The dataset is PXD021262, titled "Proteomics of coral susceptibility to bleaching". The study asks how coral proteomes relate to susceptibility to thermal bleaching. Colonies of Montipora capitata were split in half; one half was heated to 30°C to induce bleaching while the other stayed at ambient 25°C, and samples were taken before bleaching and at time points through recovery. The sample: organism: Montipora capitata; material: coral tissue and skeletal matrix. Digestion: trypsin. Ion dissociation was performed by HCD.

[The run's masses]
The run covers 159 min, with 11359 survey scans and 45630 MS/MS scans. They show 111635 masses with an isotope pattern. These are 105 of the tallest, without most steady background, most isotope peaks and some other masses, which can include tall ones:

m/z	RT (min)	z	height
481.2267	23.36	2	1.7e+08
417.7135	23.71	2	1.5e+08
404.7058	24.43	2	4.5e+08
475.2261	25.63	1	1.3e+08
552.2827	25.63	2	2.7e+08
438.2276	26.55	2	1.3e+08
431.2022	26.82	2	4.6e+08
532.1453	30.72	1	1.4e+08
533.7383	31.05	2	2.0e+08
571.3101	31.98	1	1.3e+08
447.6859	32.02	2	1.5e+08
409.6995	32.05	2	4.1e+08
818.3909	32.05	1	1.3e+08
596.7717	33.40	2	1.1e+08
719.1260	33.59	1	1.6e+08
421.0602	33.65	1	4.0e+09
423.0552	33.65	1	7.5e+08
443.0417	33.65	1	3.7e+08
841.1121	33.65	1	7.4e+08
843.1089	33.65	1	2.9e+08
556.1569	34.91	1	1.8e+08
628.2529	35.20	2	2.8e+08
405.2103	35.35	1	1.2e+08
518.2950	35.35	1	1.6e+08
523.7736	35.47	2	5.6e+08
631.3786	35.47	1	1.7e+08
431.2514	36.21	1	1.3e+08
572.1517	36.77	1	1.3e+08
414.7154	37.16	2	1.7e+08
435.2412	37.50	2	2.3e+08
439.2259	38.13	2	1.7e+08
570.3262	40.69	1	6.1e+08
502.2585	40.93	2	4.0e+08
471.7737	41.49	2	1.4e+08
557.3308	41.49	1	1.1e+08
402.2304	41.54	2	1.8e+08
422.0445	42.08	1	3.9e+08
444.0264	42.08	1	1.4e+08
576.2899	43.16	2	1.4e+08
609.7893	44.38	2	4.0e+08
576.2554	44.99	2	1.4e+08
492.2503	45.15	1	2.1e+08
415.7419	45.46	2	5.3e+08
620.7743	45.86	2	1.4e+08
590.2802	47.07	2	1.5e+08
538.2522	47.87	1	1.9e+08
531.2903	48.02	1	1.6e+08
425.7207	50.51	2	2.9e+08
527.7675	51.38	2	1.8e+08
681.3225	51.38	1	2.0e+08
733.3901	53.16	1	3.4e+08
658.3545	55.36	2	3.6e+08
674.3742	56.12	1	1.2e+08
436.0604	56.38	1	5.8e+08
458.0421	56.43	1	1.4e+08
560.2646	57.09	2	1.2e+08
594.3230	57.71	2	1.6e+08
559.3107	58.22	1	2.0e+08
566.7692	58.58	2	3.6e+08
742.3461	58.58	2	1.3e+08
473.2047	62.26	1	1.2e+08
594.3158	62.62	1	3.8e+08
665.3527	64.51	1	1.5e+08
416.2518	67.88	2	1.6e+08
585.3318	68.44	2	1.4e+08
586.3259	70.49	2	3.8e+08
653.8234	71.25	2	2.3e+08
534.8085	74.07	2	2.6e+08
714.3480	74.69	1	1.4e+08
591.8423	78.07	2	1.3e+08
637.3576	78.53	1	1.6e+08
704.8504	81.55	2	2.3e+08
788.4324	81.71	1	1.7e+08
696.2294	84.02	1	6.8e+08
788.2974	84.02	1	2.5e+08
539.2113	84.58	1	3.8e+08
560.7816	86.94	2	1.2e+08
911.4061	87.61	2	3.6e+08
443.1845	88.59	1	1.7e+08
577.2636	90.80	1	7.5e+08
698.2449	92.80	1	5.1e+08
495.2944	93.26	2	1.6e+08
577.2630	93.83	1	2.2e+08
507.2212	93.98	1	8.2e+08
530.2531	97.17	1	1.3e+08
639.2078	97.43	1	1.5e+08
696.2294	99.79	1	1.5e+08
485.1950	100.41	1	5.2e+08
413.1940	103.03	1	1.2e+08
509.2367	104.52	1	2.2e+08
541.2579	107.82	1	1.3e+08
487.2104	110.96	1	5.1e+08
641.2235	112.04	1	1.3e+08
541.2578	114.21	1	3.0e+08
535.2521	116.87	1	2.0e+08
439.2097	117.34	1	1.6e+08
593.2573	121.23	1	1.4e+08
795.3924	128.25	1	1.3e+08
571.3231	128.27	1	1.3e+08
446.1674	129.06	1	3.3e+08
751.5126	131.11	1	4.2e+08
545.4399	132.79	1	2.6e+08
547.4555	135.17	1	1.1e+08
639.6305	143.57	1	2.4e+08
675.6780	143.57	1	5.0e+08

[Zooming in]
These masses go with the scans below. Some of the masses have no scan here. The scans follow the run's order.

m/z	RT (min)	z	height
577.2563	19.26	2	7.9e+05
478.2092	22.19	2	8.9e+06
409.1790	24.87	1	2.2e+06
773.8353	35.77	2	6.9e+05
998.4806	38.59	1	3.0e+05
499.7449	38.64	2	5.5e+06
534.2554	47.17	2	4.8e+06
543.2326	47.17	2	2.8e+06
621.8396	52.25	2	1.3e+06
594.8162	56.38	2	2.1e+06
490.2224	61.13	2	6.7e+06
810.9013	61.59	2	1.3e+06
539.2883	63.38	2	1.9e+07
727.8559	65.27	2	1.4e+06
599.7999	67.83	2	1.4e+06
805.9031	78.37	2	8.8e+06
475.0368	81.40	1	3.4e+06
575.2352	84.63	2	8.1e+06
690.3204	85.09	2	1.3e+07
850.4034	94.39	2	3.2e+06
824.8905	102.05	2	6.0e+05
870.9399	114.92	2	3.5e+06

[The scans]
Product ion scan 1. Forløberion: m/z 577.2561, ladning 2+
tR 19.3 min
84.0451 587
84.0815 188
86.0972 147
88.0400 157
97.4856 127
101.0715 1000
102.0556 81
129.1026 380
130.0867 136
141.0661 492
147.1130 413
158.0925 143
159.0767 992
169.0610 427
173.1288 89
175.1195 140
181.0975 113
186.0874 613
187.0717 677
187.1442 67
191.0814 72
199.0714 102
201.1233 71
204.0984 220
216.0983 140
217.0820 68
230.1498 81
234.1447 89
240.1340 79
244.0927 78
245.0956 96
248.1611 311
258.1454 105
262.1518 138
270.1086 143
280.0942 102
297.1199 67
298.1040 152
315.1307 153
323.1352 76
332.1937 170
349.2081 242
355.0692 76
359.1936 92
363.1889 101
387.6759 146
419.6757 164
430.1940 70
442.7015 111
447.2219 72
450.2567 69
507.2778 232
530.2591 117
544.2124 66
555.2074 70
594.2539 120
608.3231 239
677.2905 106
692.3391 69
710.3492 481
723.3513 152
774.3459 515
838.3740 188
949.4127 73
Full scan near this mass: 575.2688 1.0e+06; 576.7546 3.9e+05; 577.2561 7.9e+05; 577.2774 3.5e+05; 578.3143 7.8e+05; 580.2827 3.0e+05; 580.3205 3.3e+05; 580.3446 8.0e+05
Ions assigned: none
Proposed sequence: no peptide assigned

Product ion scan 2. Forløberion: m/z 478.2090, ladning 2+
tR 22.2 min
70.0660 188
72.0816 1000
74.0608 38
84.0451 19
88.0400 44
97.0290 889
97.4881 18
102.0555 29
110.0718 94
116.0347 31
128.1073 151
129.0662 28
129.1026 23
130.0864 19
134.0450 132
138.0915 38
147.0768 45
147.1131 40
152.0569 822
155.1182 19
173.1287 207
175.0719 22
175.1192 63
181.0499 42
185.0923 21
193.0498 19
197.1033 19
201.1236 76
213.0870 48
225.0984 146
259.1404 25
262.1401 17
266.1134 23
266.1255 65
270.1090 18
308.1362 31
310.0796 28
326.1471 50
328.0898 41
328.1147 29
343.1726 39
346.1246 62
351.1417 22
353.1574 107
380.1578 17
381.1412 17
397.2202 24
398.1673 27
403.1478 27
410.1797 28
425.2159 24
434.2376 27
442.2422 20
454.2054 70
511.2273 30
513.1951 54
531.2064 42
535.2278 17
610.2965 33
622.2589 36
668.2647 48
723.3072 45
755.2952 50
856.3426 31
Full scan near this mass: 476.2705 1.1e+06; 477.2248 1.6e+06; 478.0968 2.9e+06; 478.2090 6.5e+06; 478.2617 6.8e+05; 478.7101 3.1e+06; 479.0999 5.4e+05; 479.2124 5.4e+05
Ions assigned:
  70.0660 P immonium
  72.0816 V immonium
  74.0608 T immonium
  84.0451 Q-NH3 immonium
  88.0400 D immonium
  110.0718 H immonium
  116.0347 y1-H2O
  134.0450 y1
  173.1287 a2
  201.1236 b2
  270.1090 internal-GPD
  308.1362 internal-TSH-H2O
  326.1471 internal-TSH
  328.1147 y3-H2O
  346.1246 y3
  353.1574 internal-SHQ
  397.2202 a4
  398.1673 internal-QGPD
  403.1478 y4
  410.1797 internal-SHQG
  425.2159 b4
  454.2054 internal-TSHQ
  513.1951 y5-H2O
  531.2064 y5
  610.2965 b6
  668.2647 y6
  755.2952 y7
  856.3426 y8
Proposed sequence: VTSHQGPDD (confidence 95%)

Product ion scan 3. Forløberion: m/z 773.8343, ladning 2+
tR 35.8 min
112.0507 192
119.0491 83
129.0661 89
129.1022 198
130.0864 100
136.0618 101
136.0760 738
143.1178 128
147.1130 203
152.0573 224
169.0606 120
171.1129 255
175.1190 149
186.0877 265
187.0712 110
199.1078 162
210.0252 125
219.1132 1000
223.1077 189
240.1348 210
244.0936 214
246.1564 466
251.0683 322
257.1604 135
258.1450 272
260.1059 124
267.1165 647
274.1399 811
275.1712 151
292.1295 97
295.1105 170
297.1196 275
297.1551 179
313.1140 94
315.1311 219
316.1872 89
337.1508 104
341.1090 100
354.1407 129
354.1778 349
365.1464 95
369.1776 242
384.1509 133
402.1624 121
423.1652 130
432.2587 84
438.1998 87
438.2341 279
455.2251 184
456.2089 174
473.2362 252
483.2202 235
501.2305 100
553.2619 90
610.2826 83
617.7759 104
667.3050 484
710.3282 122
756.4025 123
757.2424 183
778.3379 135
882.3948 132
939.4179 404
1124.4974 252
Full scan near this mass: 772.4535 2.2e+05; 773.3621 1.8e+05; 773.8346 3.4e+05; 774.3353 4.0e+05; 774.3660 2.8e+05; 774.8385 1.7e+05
Ions assigned:
  129.1022 y1-H2O
  130.0864 y1-NH3
  136.0760 Y immonium
  147.1130 y1
  257.1604 y2-H2O
  258.1450 y2-NH3
  267.1165 a2
  275.1712 y2
  295.1105 b2
  423.1652 b3
  438.2341 y3
  553.2619 y4
  610.2826 y5
  617.7759 y12-H2O++
  667.3050 y6
  778.3379 y7-NH3
  882.3948 y8
  939.4179 y9
  1124.4974 y11
Proposed sequence: YMQGQGSQGGDYQK (confidence 99%)

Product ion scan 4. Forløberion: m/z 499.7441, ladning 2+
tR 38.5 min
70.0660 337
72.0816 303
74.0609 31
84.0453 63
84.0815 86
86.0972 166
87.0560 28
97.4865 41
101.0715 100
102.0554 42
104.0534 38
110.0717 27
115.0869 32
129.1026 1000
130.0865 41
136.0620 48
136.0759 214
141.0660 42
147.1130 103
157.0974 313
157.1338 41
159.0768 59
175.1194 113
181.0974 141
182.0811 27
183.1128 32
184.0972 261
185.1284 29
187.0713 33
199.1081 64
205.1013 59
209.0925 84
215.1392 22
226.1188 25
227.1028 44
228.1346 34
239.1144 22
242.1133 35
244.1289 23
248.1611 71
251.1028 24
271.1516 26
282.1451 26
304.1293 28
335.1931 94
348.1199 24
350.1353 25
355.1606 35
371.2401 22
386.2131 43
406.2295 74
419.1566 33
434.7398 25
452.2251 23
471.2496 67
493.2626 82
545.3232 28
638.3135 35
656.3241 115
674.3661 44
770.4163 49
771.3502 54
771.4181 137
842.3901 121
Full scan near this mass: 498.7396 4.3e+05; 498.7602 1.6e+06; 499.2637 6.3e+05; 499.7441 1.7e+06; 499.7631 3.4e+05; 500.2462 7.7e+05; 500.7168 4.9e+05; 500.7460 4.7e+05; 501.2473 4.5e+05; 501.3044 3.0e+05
Ions assigned:
  72.0816 V immonium
  74.0609 T immonium
  84.0815 K-NH3 immonium
  129.1026 a2
  130.0865 y1-NH3
  136.0759 Y immonium
  141.0660 internal-SA-H2O
  147.1130 y1
  157.0974 b2
  159.0768 internal-SA
  187.0713 internal-AD
  228.1346 b3
  248.1611 y2
  251.1028 internal-YS
  335.1931 y3
  350.1353 internal-ADY
  406.2295 y4
  493.2626 y5
  638.3135 y6-H2O
  656.3241 y6
  771.3502 y7
  842.3901 y8
Proposed sequence: GVADYSASTK (confidence 99%)

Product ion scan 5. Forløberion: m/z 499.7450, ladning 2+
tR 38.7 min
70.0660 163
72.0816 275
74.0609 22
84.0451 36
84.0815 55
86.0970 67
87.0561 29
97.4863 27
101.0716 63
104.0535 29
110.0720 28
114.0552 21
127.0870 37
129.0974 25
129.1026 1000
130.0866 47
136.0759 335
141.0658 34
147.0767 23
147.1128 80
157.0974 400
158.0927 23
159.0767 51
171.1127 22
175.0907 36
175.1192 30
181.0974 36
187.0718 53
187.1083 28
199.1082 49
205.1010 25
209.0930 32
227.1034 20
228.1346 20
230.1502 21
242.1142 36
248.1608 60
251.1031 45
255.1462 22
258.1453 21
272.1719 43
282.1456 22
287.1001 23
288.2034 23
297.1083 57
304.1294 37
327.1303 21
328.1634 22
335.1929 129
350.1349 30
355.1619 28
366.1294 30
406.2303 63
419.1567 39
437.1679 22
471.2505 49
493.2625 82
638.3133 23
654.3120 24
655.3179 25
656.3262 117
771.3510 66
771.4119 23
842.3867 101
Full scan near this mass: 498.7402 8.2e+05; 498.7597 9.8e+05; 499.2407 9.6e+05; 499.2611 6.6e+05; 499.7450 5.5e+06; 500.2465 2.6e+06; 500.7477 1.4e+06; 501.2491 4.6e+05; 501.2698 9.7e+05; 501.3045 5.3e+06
The same precursor as scan 4 and at about the same time. The peaks in common include scan 4's y1, y2, y3, y4, y5, y6, y7 and y8.
Ions assigned:
  72.0816 V immonium
  74.0609 T immonium
  84.0815 K-NH3 immonium
  129.1026 a2
  130.0866 y1-NH3
  136.0759 Y immonium
  141.0658 internal-SA-H2O
  147.1128 y1
  157.0974 b2
  159.0767 internal-SA
  171.1127 internal-VA
  187.0718 internal-AD
  228.1346 b3
  230.1502 y2-H2O
  248.1608 y2
  251.1031 internal-YS
  335.1929 y3
  350.1349 internal-ADY
  366.1294 internal-DYS
  406.2303 y4
  437.1679 internal-ADYS
  493.2625 y5
  638.3133 y6-H2O
  656.3262 y6
  771.3510 y7
  842.3867 y8
Proposed sequence: GVADYSASTK (confidence 99%)

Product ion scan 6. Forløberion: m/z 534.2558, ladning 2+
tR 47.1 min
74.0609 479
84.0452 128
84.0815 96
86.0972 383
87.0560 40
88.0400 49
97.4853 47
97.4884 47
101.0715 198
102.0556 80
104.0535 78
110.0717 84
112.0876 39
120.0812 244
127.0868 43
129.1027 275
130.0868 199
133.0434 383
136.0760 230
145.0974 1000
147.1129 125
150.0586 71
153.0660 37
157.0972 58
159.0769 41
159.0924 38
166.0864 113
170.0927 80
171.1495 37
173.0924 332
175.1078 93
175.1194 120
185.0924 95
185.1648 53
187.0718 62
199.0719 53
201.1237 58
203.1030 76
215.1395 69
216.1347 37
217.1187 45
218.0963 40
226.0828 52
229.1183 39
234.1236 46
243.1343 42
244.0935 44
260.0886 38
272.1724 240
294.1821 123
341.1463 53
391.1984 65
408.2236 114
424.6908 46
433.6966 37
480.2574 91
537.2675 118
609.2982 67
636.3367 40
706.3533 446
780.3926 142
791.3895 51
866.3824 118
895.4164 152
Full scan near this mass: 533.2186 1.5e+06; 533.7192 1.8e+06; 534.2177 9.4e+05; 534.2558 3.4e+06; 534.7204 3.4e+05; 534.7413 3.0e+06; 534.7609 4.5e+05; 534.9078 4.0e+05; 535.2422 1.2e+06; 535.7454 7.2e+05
Ions assigned:
  74.0609 a1
  84.0452 E-H2O immonium
  84.0815 K-NH3 immonium
  87.0560 N immonium
  88.0400 D immonium
  102.0556 E immonium
  120.0812 F immonium
  129.1027 y1-H2O
  130.0868 y1-NH3
  145.0974 a2
  147.1129 y1
  159.0769 internal-AD-CO
  173.0924 b2
  187.0718 internal-AD
  201.1237 internal-VE-CO
  226.0828 internal-EN-H2O
  229.1183 internal-VE
  244.0935 internal-EN
  260.0886 internal-DGS
  294.1821 y2
  391.1984 y3-NH3
  408.2236 y3
  537.2675 y4
  636.3367 y5
  780.3926 y7
  895.4164 y8
Proposed sequence: TADGSVENFK (confidence 99%)

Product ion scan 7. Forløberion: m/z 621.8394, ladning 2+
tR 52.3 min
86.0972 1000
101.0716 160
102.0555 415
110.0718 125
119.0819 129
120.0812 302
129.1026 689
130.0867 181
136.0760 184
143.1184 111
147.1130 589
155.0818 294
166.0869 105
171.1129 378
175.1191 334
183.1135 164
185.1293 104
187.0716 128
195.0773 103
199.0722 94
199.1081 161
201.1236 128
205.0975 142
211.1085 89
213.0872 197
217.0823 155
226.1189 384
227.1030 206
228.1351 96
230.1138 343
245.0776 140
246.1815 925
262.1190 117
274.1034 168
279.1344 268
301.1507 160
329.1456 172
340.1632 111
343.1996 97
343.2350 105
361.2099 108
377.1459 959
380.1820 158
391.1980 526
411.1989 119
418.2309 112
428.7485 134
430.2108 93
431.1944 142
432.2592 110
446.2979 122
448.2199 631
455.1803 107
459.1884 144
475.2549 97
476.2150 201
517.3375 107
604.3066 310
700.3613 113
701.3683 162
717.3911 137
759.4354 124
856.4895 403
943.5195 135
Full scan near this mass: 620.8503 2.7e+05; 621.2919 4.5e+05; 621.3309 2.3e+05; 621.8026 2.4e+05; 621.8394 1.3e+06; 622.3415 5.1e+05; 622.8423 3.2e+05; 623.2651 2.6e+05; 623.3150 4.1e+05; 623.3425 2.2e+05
Ions assigned: none
Proposed sequence: no confident match

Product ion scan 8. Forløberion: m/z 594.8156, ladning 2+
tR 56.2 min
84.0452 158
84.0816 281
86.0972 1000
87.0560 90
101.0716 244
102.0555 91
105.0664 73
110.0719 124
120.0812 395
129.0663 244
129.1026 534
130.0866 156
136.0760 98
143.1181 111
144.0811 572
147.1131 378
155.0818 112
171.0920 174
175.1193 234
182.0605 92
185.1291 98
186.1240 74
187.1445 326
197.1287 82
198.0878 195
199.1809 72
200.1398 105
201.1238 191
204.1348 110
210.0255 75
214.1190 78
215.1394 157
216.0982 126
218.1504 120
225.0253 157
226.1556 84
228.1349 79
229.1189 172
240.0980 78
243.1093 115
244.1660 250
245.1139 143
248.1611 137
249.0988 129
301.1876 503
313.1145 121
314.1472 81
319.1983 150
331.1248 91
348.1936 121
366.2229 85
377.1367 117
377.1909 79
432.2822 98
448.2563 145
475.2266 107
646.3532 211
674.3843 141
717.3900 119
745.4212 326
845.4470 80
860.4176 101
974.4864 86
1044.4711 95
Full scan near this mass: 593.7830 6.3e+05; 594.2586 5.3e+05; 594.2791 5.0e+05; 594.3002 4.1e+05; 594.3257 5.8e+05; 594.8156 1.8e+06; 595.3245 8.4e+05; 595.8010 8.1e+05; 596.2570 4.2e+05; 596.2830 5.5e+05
Ions assigned:
  84.0452 Q-NH3 immonium
  84.0816 K-NH3 immonium
  86.0972 L/I immonium
  87.0560 N immonium
  101.0716 a2
  129.0663 b2
  129.1026 y1-H2O
  130.0866 y1-NH3
  147.1131 y1
  198.0878 b3-H2O
  216.0982 b3
  248.1611 y2
  301.1876 y3-H2O
  313.1145 b4-H2O
  314.1472 internal-ANQ
  319.1983 y3
  331.1248 b4
  432.2822 y4
  674.3843 y6
  745.4212 y7
Proposed sequence: AGSDLANQLATK (confidence 99%)

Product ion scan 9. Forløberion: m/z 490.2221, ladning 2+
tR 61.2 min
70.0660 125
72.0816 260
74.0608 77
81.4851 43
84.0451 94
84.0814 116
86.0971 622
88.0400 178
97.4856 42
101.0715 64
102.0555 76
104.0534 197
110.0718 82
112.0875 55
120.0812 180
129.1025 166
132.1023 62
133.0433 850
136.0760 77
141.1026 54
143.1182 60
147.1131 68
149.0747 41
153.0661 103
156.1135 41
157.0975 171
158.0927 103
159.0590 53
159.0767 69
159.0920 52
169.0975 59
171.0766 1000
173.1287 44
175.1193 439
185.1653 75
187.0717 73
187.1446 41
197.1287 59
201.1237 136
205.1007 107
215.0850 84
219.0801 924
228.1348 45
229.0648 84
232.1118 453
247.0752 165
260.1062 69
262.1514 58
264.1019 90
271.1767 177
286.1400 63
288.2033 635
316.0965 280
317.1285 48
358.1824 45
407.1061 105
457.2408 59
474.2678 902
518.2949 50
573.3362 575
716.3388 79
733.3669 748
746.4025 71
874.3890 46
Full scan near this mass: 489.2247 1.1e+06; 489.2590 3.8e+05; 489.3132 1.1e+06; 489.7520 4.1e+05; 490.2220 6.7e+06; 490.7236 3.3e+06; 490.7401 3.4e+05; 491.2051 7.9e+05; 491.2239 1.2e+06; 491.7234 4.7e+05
Ions assigned:
  72.0816 V immonium
  84.0451 E-H2O immonium
  86.0971 L/I immonium
  88.0400 a1
  102.0555 E immonium
  104.0534 M immonium
  112.0875 R-NH3 immonium
  129.1025 internal-VG-CO
  133.0433 C(cam) immonium
  157.0975 internal-VG
  158.0927 y1-NH3
  159.0767 internal-GE-CO
  175.1193 y1
  187.0717 internal-GE
  219.0801 a2
  229.0648 b2-H2O
  232.1118 internal-C(+57.02)V-CO
  247.0752 b2
  260.1062 internal-C(+57.02)V
  271.1767 y2-NH3
  286.1400 internal-VGE
  288.2033 y2
  317.1285 internal-C(+57.02)VG
  358.1824 y6-H2O++
  407.1061 b3
  457.2408 y4-NH3
  474.2678 y4
  573.3362 y5
  716.3388 y6-NH3
  733.3669 y6
Proposed sequence: DMC(+57.02)VGELR (confidence 95%)

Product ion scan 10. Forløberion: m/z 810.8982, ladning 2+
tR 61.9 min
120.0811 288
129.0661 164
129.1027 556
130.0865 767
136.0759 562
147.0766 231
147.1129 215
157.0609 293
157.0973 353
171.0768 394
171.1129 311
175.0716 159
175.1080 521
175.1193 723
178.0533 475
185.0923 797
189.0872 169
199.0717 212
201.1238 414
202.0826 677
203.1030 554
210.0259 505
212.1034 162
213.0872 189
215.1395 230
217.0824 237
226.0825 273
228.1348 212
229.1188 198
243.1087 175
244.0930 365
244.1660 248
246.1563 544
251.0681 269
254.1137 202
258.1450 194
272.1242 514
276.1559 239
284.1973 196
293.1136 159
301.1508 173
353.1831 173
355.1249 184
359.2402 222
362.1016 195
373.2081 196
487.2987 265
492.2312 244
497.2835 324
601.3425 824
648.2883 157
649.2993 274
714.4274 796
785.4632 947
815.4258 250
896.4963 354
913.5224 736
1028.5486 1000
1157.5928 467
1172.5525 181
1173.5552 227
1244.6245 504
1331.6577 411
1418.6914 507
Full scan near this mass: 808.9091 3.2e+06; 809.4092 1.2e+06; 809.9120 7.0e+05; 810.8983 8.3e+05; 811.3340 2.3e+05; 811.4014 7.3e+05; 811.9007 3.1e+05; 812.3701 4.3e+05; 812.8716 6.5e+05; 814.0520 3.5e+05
Ions assigned:
  147.0766 internal-SS-CO
  157.0609 internal-SS-H2O
  171.0768 internal-TS-H2O
  175.0716 internal-SS
  175.1080 a2
  175.1193 y1
  185.0923 b2-H2O
  189.0872 internal-TS
  199.0717 internal-SE-H2O
  203.1030 b2
  217.0824 internal-SE
  228.1348 internal-LN
  243.1087 internal-NQ
  244.0930 internal-DQ
  246.1563 y2
  272.1242 b3-H2O
  359.2402 y3
  487.2987 y4
  601.3425 y5
  714.4274 y6
  785.4632 y7
  896.4963 y8-NH3
  913.5224 y8
  1028.5486 y9
  1157.5928 y10
  1244.6245 y11
  1331.6577 y12
  1418.6914 y13
Proposed sequence: TTSSSEDQALNQIAR (confidence 99%)

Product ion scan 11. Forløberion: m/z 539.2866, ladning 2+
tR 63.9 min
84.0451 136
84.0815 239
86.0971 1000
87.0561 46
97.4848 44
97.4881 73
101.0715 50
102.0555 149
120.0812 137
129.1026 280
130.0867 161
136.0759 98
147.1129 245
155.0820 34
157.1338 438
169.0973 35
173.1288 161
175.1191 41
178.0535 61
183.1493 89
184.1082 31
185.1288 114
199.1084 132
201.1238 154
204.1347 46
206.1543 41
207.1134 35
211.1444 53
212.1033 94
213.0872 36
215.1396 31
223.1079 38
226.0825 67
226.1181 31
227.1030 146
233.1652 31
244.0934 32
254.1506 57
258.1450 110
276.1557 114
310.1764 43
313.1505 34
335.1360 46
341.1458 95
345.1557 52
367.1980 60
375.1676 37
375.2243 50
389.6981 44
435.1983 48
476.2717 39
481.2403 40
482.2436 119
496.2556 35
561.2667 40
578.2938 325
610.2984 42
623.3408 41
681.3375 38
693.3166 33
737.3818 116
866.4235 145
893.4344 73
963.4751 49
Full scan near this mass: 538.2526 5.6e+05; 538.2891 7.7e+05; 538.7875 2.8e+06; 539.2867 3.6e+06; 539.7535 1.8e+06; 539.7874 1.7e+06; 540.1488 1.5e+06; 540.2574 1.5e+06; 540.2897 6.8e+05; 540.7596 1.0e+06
Ions assigned: none
Proposed sequence: no confident match

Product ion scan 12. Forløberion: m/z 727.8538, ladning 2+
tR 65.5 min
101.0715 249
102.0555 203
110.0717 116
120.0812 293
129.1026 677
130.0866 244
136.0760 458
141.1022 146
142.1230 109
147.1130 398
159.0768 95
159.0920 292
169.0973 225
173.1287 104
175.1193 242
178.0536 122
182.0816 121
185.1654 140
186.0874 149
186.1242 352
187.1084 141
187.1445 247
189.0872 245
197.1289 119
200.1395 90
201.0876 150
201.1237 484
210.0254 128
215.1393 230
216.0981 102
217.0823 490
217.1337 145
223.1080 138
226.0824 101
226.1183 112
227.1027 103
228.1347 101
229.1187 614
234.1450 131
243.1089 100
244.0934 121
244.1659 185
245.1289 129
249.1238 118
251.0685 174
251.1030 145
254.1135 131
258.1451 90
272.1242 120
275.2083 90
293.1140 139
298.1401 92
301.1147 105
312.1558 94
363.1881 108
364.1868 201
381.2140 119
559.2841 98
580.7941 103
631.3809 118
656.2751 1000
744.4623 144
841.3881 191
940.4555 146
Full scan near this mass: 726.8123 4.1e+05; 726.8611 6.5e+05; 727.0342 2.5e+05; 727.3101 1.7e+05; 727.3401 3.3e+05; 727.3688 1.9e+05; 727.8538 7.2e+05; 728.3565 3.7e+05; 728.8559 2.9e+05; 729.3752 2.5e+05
Ions assigned:
  101.0715 Q immonium
  120.0812 F immonium
  129.1026 y1-H2O
  130.0866 y1-NH3
  147.1130 y1
  187.1445 a2
  197.1289 b2-H2O
  215.1393 b2
  234.1450 y2
  312.1558 b3-H2O
  364.1868 y3-NH3
  381.2140 y3
  841.3881 y7
  940.4555 y8
Proposed sequence: ITDGQVTNNMFSK (confidence 99%)

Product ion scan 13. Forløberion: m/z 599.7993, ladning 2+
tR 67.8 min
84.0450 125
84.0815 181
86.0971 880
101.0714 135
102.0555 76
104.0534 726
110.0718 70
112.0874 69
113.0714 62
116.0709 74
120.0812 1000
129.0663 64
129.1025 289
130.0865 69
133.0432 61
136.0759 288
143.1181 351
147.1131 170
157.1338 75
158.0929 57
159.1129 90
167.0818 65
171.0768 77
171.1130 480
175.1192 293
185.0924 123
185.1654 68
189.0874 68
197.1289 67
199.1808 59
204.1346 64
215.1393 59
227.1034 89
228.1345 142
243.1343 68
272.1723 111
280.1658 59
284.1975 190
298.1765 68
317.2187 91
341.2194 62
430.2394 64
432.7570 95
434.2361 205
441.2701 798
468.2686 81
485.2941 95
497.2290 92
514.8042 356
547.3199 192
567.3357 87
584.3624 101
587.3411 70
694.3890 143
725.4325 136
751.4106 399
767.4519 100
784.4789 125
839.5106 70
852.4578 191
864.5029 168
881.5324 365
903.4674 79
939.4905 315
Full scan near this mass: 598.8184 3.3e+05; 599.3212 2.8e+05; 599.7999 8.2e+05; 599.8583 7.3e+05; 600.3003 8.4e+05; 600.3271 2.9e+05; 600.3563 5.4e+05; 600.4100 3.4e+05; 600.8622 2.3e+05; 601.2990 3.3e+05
Ions assigned:
  101.0714 a2
  104.0534 M immonium
  112.0874 R-NH3 immonium
  120.0812 F immonium
  129.0663 b2
  158.0929 y1-NH3
  175.1192 y1
  430.2394 y4-H2O
  547.3199 y5
  694.3890 y6
  751.4106 y7
  852.4578 y8
  939.4905 y9
Proposed sequence: AGMSTGFVTTAR (confidence 99%)

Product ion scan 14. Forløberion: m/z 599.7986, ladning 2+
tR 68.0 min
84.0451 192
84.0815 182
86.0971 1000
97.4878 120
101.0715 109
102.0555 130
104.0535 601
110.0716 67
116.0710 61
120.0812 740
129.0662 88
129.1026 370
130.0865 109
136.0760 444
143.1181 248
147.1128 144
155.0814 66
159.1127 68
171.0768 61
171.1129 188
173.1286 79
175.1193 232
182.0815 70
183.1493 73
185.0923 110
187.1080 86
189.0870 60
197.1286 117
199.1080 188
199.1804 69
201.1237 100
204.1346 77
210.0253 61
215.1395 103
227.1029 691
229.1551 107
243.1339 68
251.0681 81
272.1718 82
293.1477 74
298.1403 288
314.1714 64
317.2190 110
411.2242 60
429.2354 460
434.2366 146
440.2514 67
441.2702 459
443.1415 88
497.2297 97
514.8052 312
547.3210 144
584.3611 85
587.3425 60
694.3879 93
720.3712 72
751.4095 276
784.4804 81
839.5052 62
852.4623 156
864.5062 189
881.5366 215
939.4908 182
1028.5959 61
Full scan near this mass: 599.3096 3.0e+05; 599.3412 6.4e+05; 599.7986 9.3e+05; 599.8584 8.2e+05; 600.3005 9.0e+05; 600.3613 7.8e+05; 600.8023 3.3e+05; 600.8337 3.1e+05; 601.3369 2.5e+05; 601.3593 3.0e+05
The same precursor as scan 13 and at about the same time. Shared peaks include scan 13's b2, y1, y5, y6, y7, y8 and y9.
Ions assigned:
  101.0715 a2
  104.0535 M immonium
  120.0812 F immonium
  129.0662 b2
  175.1193 y1
  547.3210 y5
  694.3879 y6
  751.4095 y7
  852.4623 y8
  939.4908 y9
Proposed sequence: AGMSTGFVTTAR (confidence 95%)

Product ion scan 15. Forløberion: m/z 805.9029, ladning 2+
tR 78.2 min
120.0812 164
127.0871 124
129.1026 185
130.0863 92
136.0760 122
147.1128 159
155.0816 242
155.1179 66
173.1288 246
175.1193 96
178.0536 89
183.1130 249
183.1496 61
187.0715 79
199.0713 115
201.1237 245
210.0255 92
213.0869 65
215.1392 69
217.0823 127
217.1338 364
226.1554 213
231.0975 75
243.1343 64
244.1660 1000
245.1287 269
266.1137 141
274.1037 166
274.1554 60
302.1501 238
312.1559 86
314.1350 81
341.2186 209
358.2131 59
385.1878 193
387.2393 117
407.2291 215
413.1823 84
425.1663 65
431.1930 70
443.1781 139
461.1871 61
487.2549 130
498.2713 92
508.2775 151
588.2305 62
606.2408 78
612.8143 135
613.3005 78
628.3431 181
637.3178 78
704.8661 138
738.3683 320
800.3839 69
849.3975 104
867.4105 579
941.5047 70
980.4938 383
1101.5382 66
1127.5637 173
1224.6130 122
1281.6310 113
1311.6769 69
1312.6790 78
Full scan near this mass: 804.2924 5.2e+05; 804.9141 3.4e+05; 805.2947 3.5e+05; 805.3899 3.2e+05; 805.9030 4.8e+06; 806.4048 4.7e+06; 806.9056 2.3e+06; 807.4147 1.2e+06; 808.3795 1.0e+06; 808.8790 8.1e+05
Ions assigned:
  120.0812 F immonium
  127.0871 internal-GP-CO
  129.1026 y1-H2O
  130.0863 y1-NH3
  136.0760 Y immonium
  147.1128 y1
  155.0816 internal-GP
  173.1288 a2
  183.1130 b2-H2O
  187.0715 internal-EG
  199.0713 internal-SE-H2O
  201.1237 b2
  213.0869 internal-ET-H2O
  215.1392 internal-IE-CO
  217.0823 internal-SE
  217.1338 internal-PF-CO
  226.1554 y2-H2O
  231.0975 internal-ET
  243.1343 internal-IE
  244.1660 y2
  245.1287 internal-PF
  274.1037 internal-SEG
  302.1501 internal-GPF
  312.1559 b3-H2O
  358.2131 internal-PFI
  407.2291 y3
  431.1930 internal-EGPF
  461.1871 internal-ETET
  487.2549 internal-PFIE
  508.2775 y4
  612.8143 y10++
  613.3005 b6-H2O
  637.3178 y5
  738.3683 y6
  849.3975 y7-H2O
  867.4105 y7
  980.4938 y8
  1127.5637 y9
  1224.6130 y10
  1281.6310 y11
Proposed sequence: LSEGPFIETETYPK (confidence 99%)

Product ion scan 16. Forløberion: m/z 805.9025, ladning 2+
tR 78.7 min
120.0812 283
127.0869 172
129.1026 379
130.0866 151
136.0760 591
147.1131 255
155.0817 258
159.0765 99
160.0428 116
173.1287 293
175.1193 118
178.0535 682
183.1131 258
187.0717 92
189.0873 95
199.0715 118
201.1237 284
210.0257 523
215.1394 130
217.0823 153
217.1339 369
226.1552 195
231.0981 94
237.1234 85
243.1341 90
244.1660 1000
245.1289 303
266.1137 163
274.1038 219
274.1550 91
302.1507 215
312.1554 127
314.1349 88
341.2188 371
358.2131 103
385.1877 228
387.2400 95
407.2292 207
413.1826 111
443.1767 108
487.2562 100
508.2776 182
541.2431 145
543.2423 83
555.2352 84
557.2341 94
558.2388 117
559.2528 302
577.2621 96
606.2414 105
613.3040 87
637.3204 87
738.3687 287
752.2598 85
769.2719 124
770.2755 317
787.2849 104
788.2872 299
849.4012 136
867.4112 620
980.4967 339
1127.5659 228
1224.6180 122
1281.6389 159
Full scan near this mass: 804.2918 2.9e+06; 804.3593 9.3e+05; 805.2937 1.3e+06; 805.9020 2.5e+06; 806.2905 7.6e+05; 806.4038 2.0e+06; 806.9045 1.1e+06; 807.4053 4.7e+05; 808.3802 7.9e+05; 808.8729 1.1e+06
The same precursor as scan 15 and at about the same time. Recurring here: scan 15's y4, y5, y6, y7, y8, y9, y10 and y11.
Ions assigned:
  120.0812 F immonium
  127.0869 internal-GP-CO
  129.1026 y1-H2O
  130.0866 y1-NH3
  136.0760 Y immonium
  147.1131 y1
  155.0817 internal-GP
  159.0765 internal-EG-CO
  173.1287 a2
  183.1131 b2-H2O
  187.0717 internal-EG
  189.0873 internal-SE-CO
  199.0715 internal-SE-H2O
  201.1237 b2
  215.1394 internal-IE-CO
  217.0823 internal-SE
  217.1339 internal-PF-CO
  226.1552 y2-H2O
  231.0981 internal-ET
  243.1341 internal-IE
  244.1660 y2
  245.1289 internal-PF
  274.1038 internal-SEG
  302.1507 internal-GPF
  312.1554 b3-H2O
  358.2131 internal-PFI
  407.2292 y3
  487.2562 internal-PFIE
  508.2776 y4
  613.3040 b6-H2O
  637.3204 y5
  738.3687 y6
  849.4012 y7-H2O
  867.4112 y7
  980.4967 y8
  1127.5659 y9
  1224.6180 y10
  1281.6389 y11
Proposed sequence: LSEGPFIETETYPK (confidence 99%)

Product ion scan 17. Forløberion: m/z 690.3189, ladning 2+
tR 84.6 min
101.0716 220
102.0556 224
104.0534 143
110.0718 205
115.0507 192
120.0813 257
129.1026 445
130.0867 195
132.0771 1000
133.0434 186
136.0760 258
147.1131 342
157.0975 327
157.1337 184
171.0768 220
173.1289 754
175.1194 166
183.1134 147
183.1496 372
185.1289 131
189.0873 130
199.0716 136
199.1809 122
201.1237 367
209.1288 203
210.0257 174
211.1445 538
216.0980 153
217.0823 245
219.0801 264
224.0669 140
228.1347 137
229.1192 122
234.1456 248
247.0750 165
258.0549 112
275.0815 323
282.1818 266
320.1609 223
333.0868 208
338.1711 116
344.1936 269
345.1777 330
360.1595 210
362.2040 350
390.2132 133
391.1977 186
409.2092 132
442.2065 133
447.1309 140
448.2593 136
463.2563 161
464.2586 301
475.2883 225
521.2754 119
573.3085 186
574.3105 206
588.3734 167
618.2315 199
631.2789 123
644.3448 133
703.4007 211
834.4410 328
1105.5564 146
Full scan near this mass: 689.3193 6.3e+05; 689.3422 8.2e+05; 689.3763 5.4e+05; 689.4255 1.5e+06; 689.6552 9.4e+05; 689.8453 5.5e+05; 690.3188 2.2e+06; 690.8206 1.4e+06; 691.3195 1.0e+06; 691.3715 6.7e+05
Ions assigned:
  101.0716 Q immonium
  104.0534 M immonium
  129.1026 y1-H2O
  130.0867 y1-NH3
  133.0434 C(cam) immonium
  147.1131 y1
  234.1456 y2
  258.0549 b2-NH3
  275.0815 b2
  333.0868 internal-C(+57.02)GD
  344.1936 y3-H2O
  345.1777 y3-NH3
  360.1595 internal-MDL
  362.2040 y3
  409.2092 y7-NH3++
  447.1309 b4
  475.2883 y4
  588.3734 y5
  703.4007 y6
  834.4410 y7
  1105.5564 y10
Proposed sequence: NC(+57.02)GDVMDLIQSK (confidence 99%)

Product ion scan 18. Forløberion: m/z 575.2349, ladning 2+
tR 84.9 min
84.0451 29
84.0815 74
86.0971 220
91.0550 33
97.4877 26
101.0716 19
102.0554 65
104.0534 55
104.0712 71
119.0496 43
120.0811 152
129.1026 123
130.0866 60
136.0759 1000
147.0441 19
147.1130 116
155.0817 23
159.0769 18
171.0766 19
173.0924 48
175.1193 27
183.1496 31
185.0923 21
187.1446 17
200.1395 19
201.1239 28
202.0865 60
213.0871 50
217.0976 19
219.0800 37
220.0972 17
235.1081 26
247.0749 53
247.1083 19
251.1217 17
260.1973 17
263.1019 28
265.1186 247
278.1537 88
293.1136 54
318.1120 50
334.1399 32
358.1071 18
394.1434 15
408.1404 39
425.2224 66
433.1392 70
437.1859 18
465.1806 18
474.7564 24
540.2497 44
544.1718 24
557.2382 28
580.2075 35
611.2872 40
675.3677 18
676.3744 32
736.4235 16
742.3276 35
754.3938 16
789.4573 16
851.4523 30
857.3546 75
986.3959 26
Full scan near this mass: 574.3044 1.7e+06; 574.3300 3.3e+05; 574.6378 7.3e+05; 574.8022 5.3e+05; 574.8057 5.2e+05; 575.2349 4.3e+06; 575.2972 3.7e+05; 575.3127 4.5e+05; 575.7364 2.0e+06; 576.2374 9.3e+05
Ions assigned:
  84.0451 E-H2O immonium
  84.0815 K-NH3 immonium
  102.0554 E immonium
  104.0534 M immonium
  120.0811 F immonium
  129.1026 y1-H2O
  130.0866 y1-NH3
  136.0759 Y immonium
  147.1130 y1
  235.1081 internal-DF-CO
  263.1019 internal-DF
  278.1537 y2
  318.1120 internal-MAD
  334.1399 internal-ADF
  394.1434 internal-DFM
  408.1404 b3
  425.2224 y3
  465.1806 internal-MADF
  540.2497 y4
  611.2872 y5
  742.3276 y6
  986.3959 y8
Proposed sequence: YDEMADFMK (confidence 65%); alternatively YEDMADFMK (confidence 35%)
The order of two neighbouring residues is in doubt.

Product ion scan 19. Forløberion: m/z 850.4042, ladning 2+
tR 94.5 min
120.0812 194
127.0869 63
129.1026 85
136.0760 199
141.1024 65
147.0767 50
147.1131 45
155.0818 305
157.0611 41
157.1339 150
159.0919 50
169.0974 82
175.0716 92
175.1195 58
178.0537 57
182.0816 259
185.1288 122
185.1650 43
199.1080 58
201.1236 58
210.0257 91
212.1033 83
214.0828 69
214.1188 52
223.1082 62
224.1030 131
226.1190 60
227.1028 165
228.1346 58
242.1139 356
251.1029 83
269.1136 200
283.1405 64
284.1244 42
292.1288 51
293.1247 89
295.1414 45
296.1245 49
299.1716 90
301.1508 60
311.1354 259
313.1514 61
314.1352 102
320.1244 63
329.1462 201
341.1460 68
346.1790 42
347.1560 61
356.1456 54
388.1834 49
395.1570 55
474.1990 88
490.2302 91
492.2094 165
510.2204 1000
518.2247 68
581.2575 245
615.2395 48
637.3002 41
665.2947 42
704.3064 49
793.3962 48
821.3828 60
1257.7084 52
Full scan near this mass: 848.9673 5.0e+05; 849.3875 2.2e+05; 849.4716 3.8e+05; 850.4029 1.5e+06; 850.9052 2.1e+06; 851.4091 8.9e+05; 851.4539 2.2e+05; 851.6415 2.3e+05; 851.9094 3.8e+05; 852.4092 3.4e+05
Ions assigned:
  120.0812 F immonium
  127.0869 internal-PG-CO
  136.0760 Y immonium
  141.1024 internal-AP-CO
  147.0767 internal-SS-CO
  155.0818 internal-PG
  157.0611 internal-SS-H2O
  157.1339 a2
  169.0974 internal-AP
  175.0716 internal-SS
  182.0816 y1
  185.1288 b2
  199.1080 internal-PE-CO
  212.1033 internal-NP
  224.1030 internal-PGS-H2O
  226.1190 internal-APG
  227.1028 internal-PE
  228.1346 internal-IN
  242.1139 internal-PGS
  251.1029 y2-H2O
  269.1136 y2
  292.1288 internal-SGF
  296.1245 internal-PES-H2O
  299.1716 b3
  313.1514 internal-APGS
  314.1352 internal-PES
  329.1462 internal-PGSS
  341.1460 internal-NPE
  356.1456 y3
  395.1570 y4-H2O
  492.2094 y5-H2O
  510.2204 y5
  518.2247 internal-PESGF
  581.2575 y6
  665.2947 internal-PESGFF
Proposed sequence: AINPESGFFGVAPGSSY (confidence 90%)

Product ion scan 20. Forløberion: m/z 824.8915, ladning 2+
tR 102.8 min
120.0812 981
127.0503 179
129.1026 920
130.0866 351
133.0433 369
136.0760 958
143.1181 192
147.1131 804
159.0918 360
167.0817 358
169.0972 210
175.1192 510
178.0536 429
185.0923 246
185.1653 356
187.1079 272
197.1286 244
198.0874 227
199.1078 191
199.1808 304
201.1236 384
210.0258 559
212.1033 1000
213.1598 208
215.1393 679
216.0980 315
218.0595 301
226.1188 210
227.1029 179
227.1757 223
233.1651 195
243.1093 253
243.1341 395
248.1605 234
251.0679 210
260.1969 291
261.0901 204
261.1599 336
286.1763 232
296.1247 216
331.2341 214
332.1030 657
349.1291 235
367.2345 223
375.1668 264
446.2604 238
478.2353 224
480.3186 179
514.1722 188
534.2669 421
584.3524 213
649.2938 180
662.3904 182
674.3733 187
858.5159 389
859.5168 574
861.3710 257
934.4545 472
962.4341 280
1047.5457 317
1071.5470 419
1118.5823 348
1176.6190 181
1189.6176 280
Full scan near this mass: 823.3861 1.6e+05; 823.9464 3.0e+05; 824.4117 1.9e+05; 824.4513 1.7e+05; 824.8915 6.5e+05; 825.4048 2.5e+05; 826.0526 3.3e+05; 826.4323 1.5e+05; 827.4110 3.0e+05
Ions assigned:
  129.1026 y1-H2O
  130.0866 y1-NH3
  133.0433 a1
  147.1131 y1
  218.0595 b2
  260.1969 y2
  331.2341 y3
  332.1030 b3
  446.2604 y4
  514.1722 b5-NH3
  674.3733 y6
  934.4545 y8
  1047.5457 y9
  1118.5823 y10
  1189.6176 y11
Proposed sequence: C(+57.02)GNQAAIMELDDALK (confidence 99%)

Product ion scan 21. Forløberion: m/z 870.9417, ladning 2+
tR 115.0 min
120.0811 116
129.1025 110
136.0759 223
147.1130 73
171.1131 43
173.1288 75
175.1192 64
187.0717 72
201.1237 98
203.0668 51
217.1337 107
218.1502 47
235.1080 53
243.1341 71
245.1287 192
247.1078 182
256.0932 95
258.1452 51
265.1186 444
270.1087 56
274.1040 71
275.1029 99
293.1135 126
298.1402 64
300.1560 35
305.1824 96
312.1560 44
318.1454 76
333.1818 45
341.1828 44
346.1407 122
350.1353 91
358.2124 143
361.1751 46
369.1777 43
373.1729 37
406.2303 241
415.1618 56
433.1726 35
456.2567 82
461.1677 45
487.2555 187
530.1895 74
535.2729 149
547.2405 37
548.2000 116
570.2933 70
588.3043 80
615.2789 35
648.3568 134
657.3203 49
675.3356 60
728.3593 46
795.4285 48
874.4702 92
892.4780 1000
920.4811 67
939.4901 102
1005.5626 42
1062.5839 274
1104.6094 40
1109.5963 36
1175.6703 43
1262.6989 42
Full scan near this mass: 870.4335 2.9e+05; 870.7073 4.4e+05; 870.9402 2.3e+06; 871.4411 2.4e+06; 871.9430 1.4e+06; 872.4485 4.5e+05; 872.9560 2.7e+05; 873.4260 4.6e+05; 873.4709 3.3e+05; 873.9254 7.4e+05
Ions assigned:
  120.0811 F immonium
  129.1025 y1-H2O
  136.0759 Y immonium
  147.1130 y1
  171.1131 internal-LG
  187.0717 internal-AD
  201.1237 y2-NH3
  203.0668 internal-DS
  217.1337 internal-PF-CO
  218.1502 y2
  235.1080 internal-YA
  243.1341 internal-LE
  245.1287 internal-PF
  256.0932 internal-ADS-H2O
  258.1452 internal-SLG
  265.1186 a2
  274.1040 internal-ADS
  275.1029 b2-H2O
  293.1135 b2
  305.1824 y3
  346.1407 b3-H2O
  350.1353 internal-YAD
  358.2124 internal-IPF
  373.1729 internal-DSLG
  406.2303 y4
  461.1677 b4-H2O
  487.2555 internal-PFLE
  535.2729 y5
  548.2000 b5-H2O
  588.3043 internal-PFLET
  648.3568 y6
  675.3356 internal-PFLETS
  795.4285 y7
  874.4702 y8-H2O
  892.4780 y8
  1005.5626 y9
  1062.5839 y10
  1175.6703 y11
  1262.6989 y12
Proposed sequence: EYADSLGIPFLETSAK (confidence 99%)

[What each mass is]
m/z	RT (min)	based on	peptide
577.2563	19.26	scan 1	unknown
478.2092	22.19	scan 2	VTSHQGPDD
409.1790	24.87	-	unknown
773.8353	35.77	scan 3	YMQGQGSQGGDYQK
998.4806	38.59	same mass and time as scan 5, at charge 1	GVADYSASTK
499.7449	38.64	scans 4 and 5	GVADYSASTK
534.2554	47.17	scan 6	TADGSVENFK
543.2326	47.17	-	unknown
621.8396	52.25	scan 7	unknown
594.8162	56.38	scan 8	AGSDLANQLATK
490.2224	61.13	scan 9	DMC(+57.02)VGELR
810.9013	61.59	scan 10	TTSSSEDQALNQIAR
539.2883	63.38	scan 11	unknown
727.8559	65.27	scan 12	ITDGQVTNNMFSK
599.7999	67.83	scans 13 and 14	AGMSTGFVTTAR
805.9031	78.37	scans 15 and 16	LSEGPFIETETYPK
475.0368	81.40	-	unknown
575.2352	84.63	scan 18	YDEMADFMK (uncertain)
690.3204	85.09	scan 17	NC(+57.02)GDVMDLIQSK
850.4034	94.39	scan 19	AINPESGFFGVAPGSSY
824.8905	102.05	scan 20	C(+57.02)GNQAAIMELDDALK
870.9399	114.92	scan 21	EYADSLGIPFLETSAK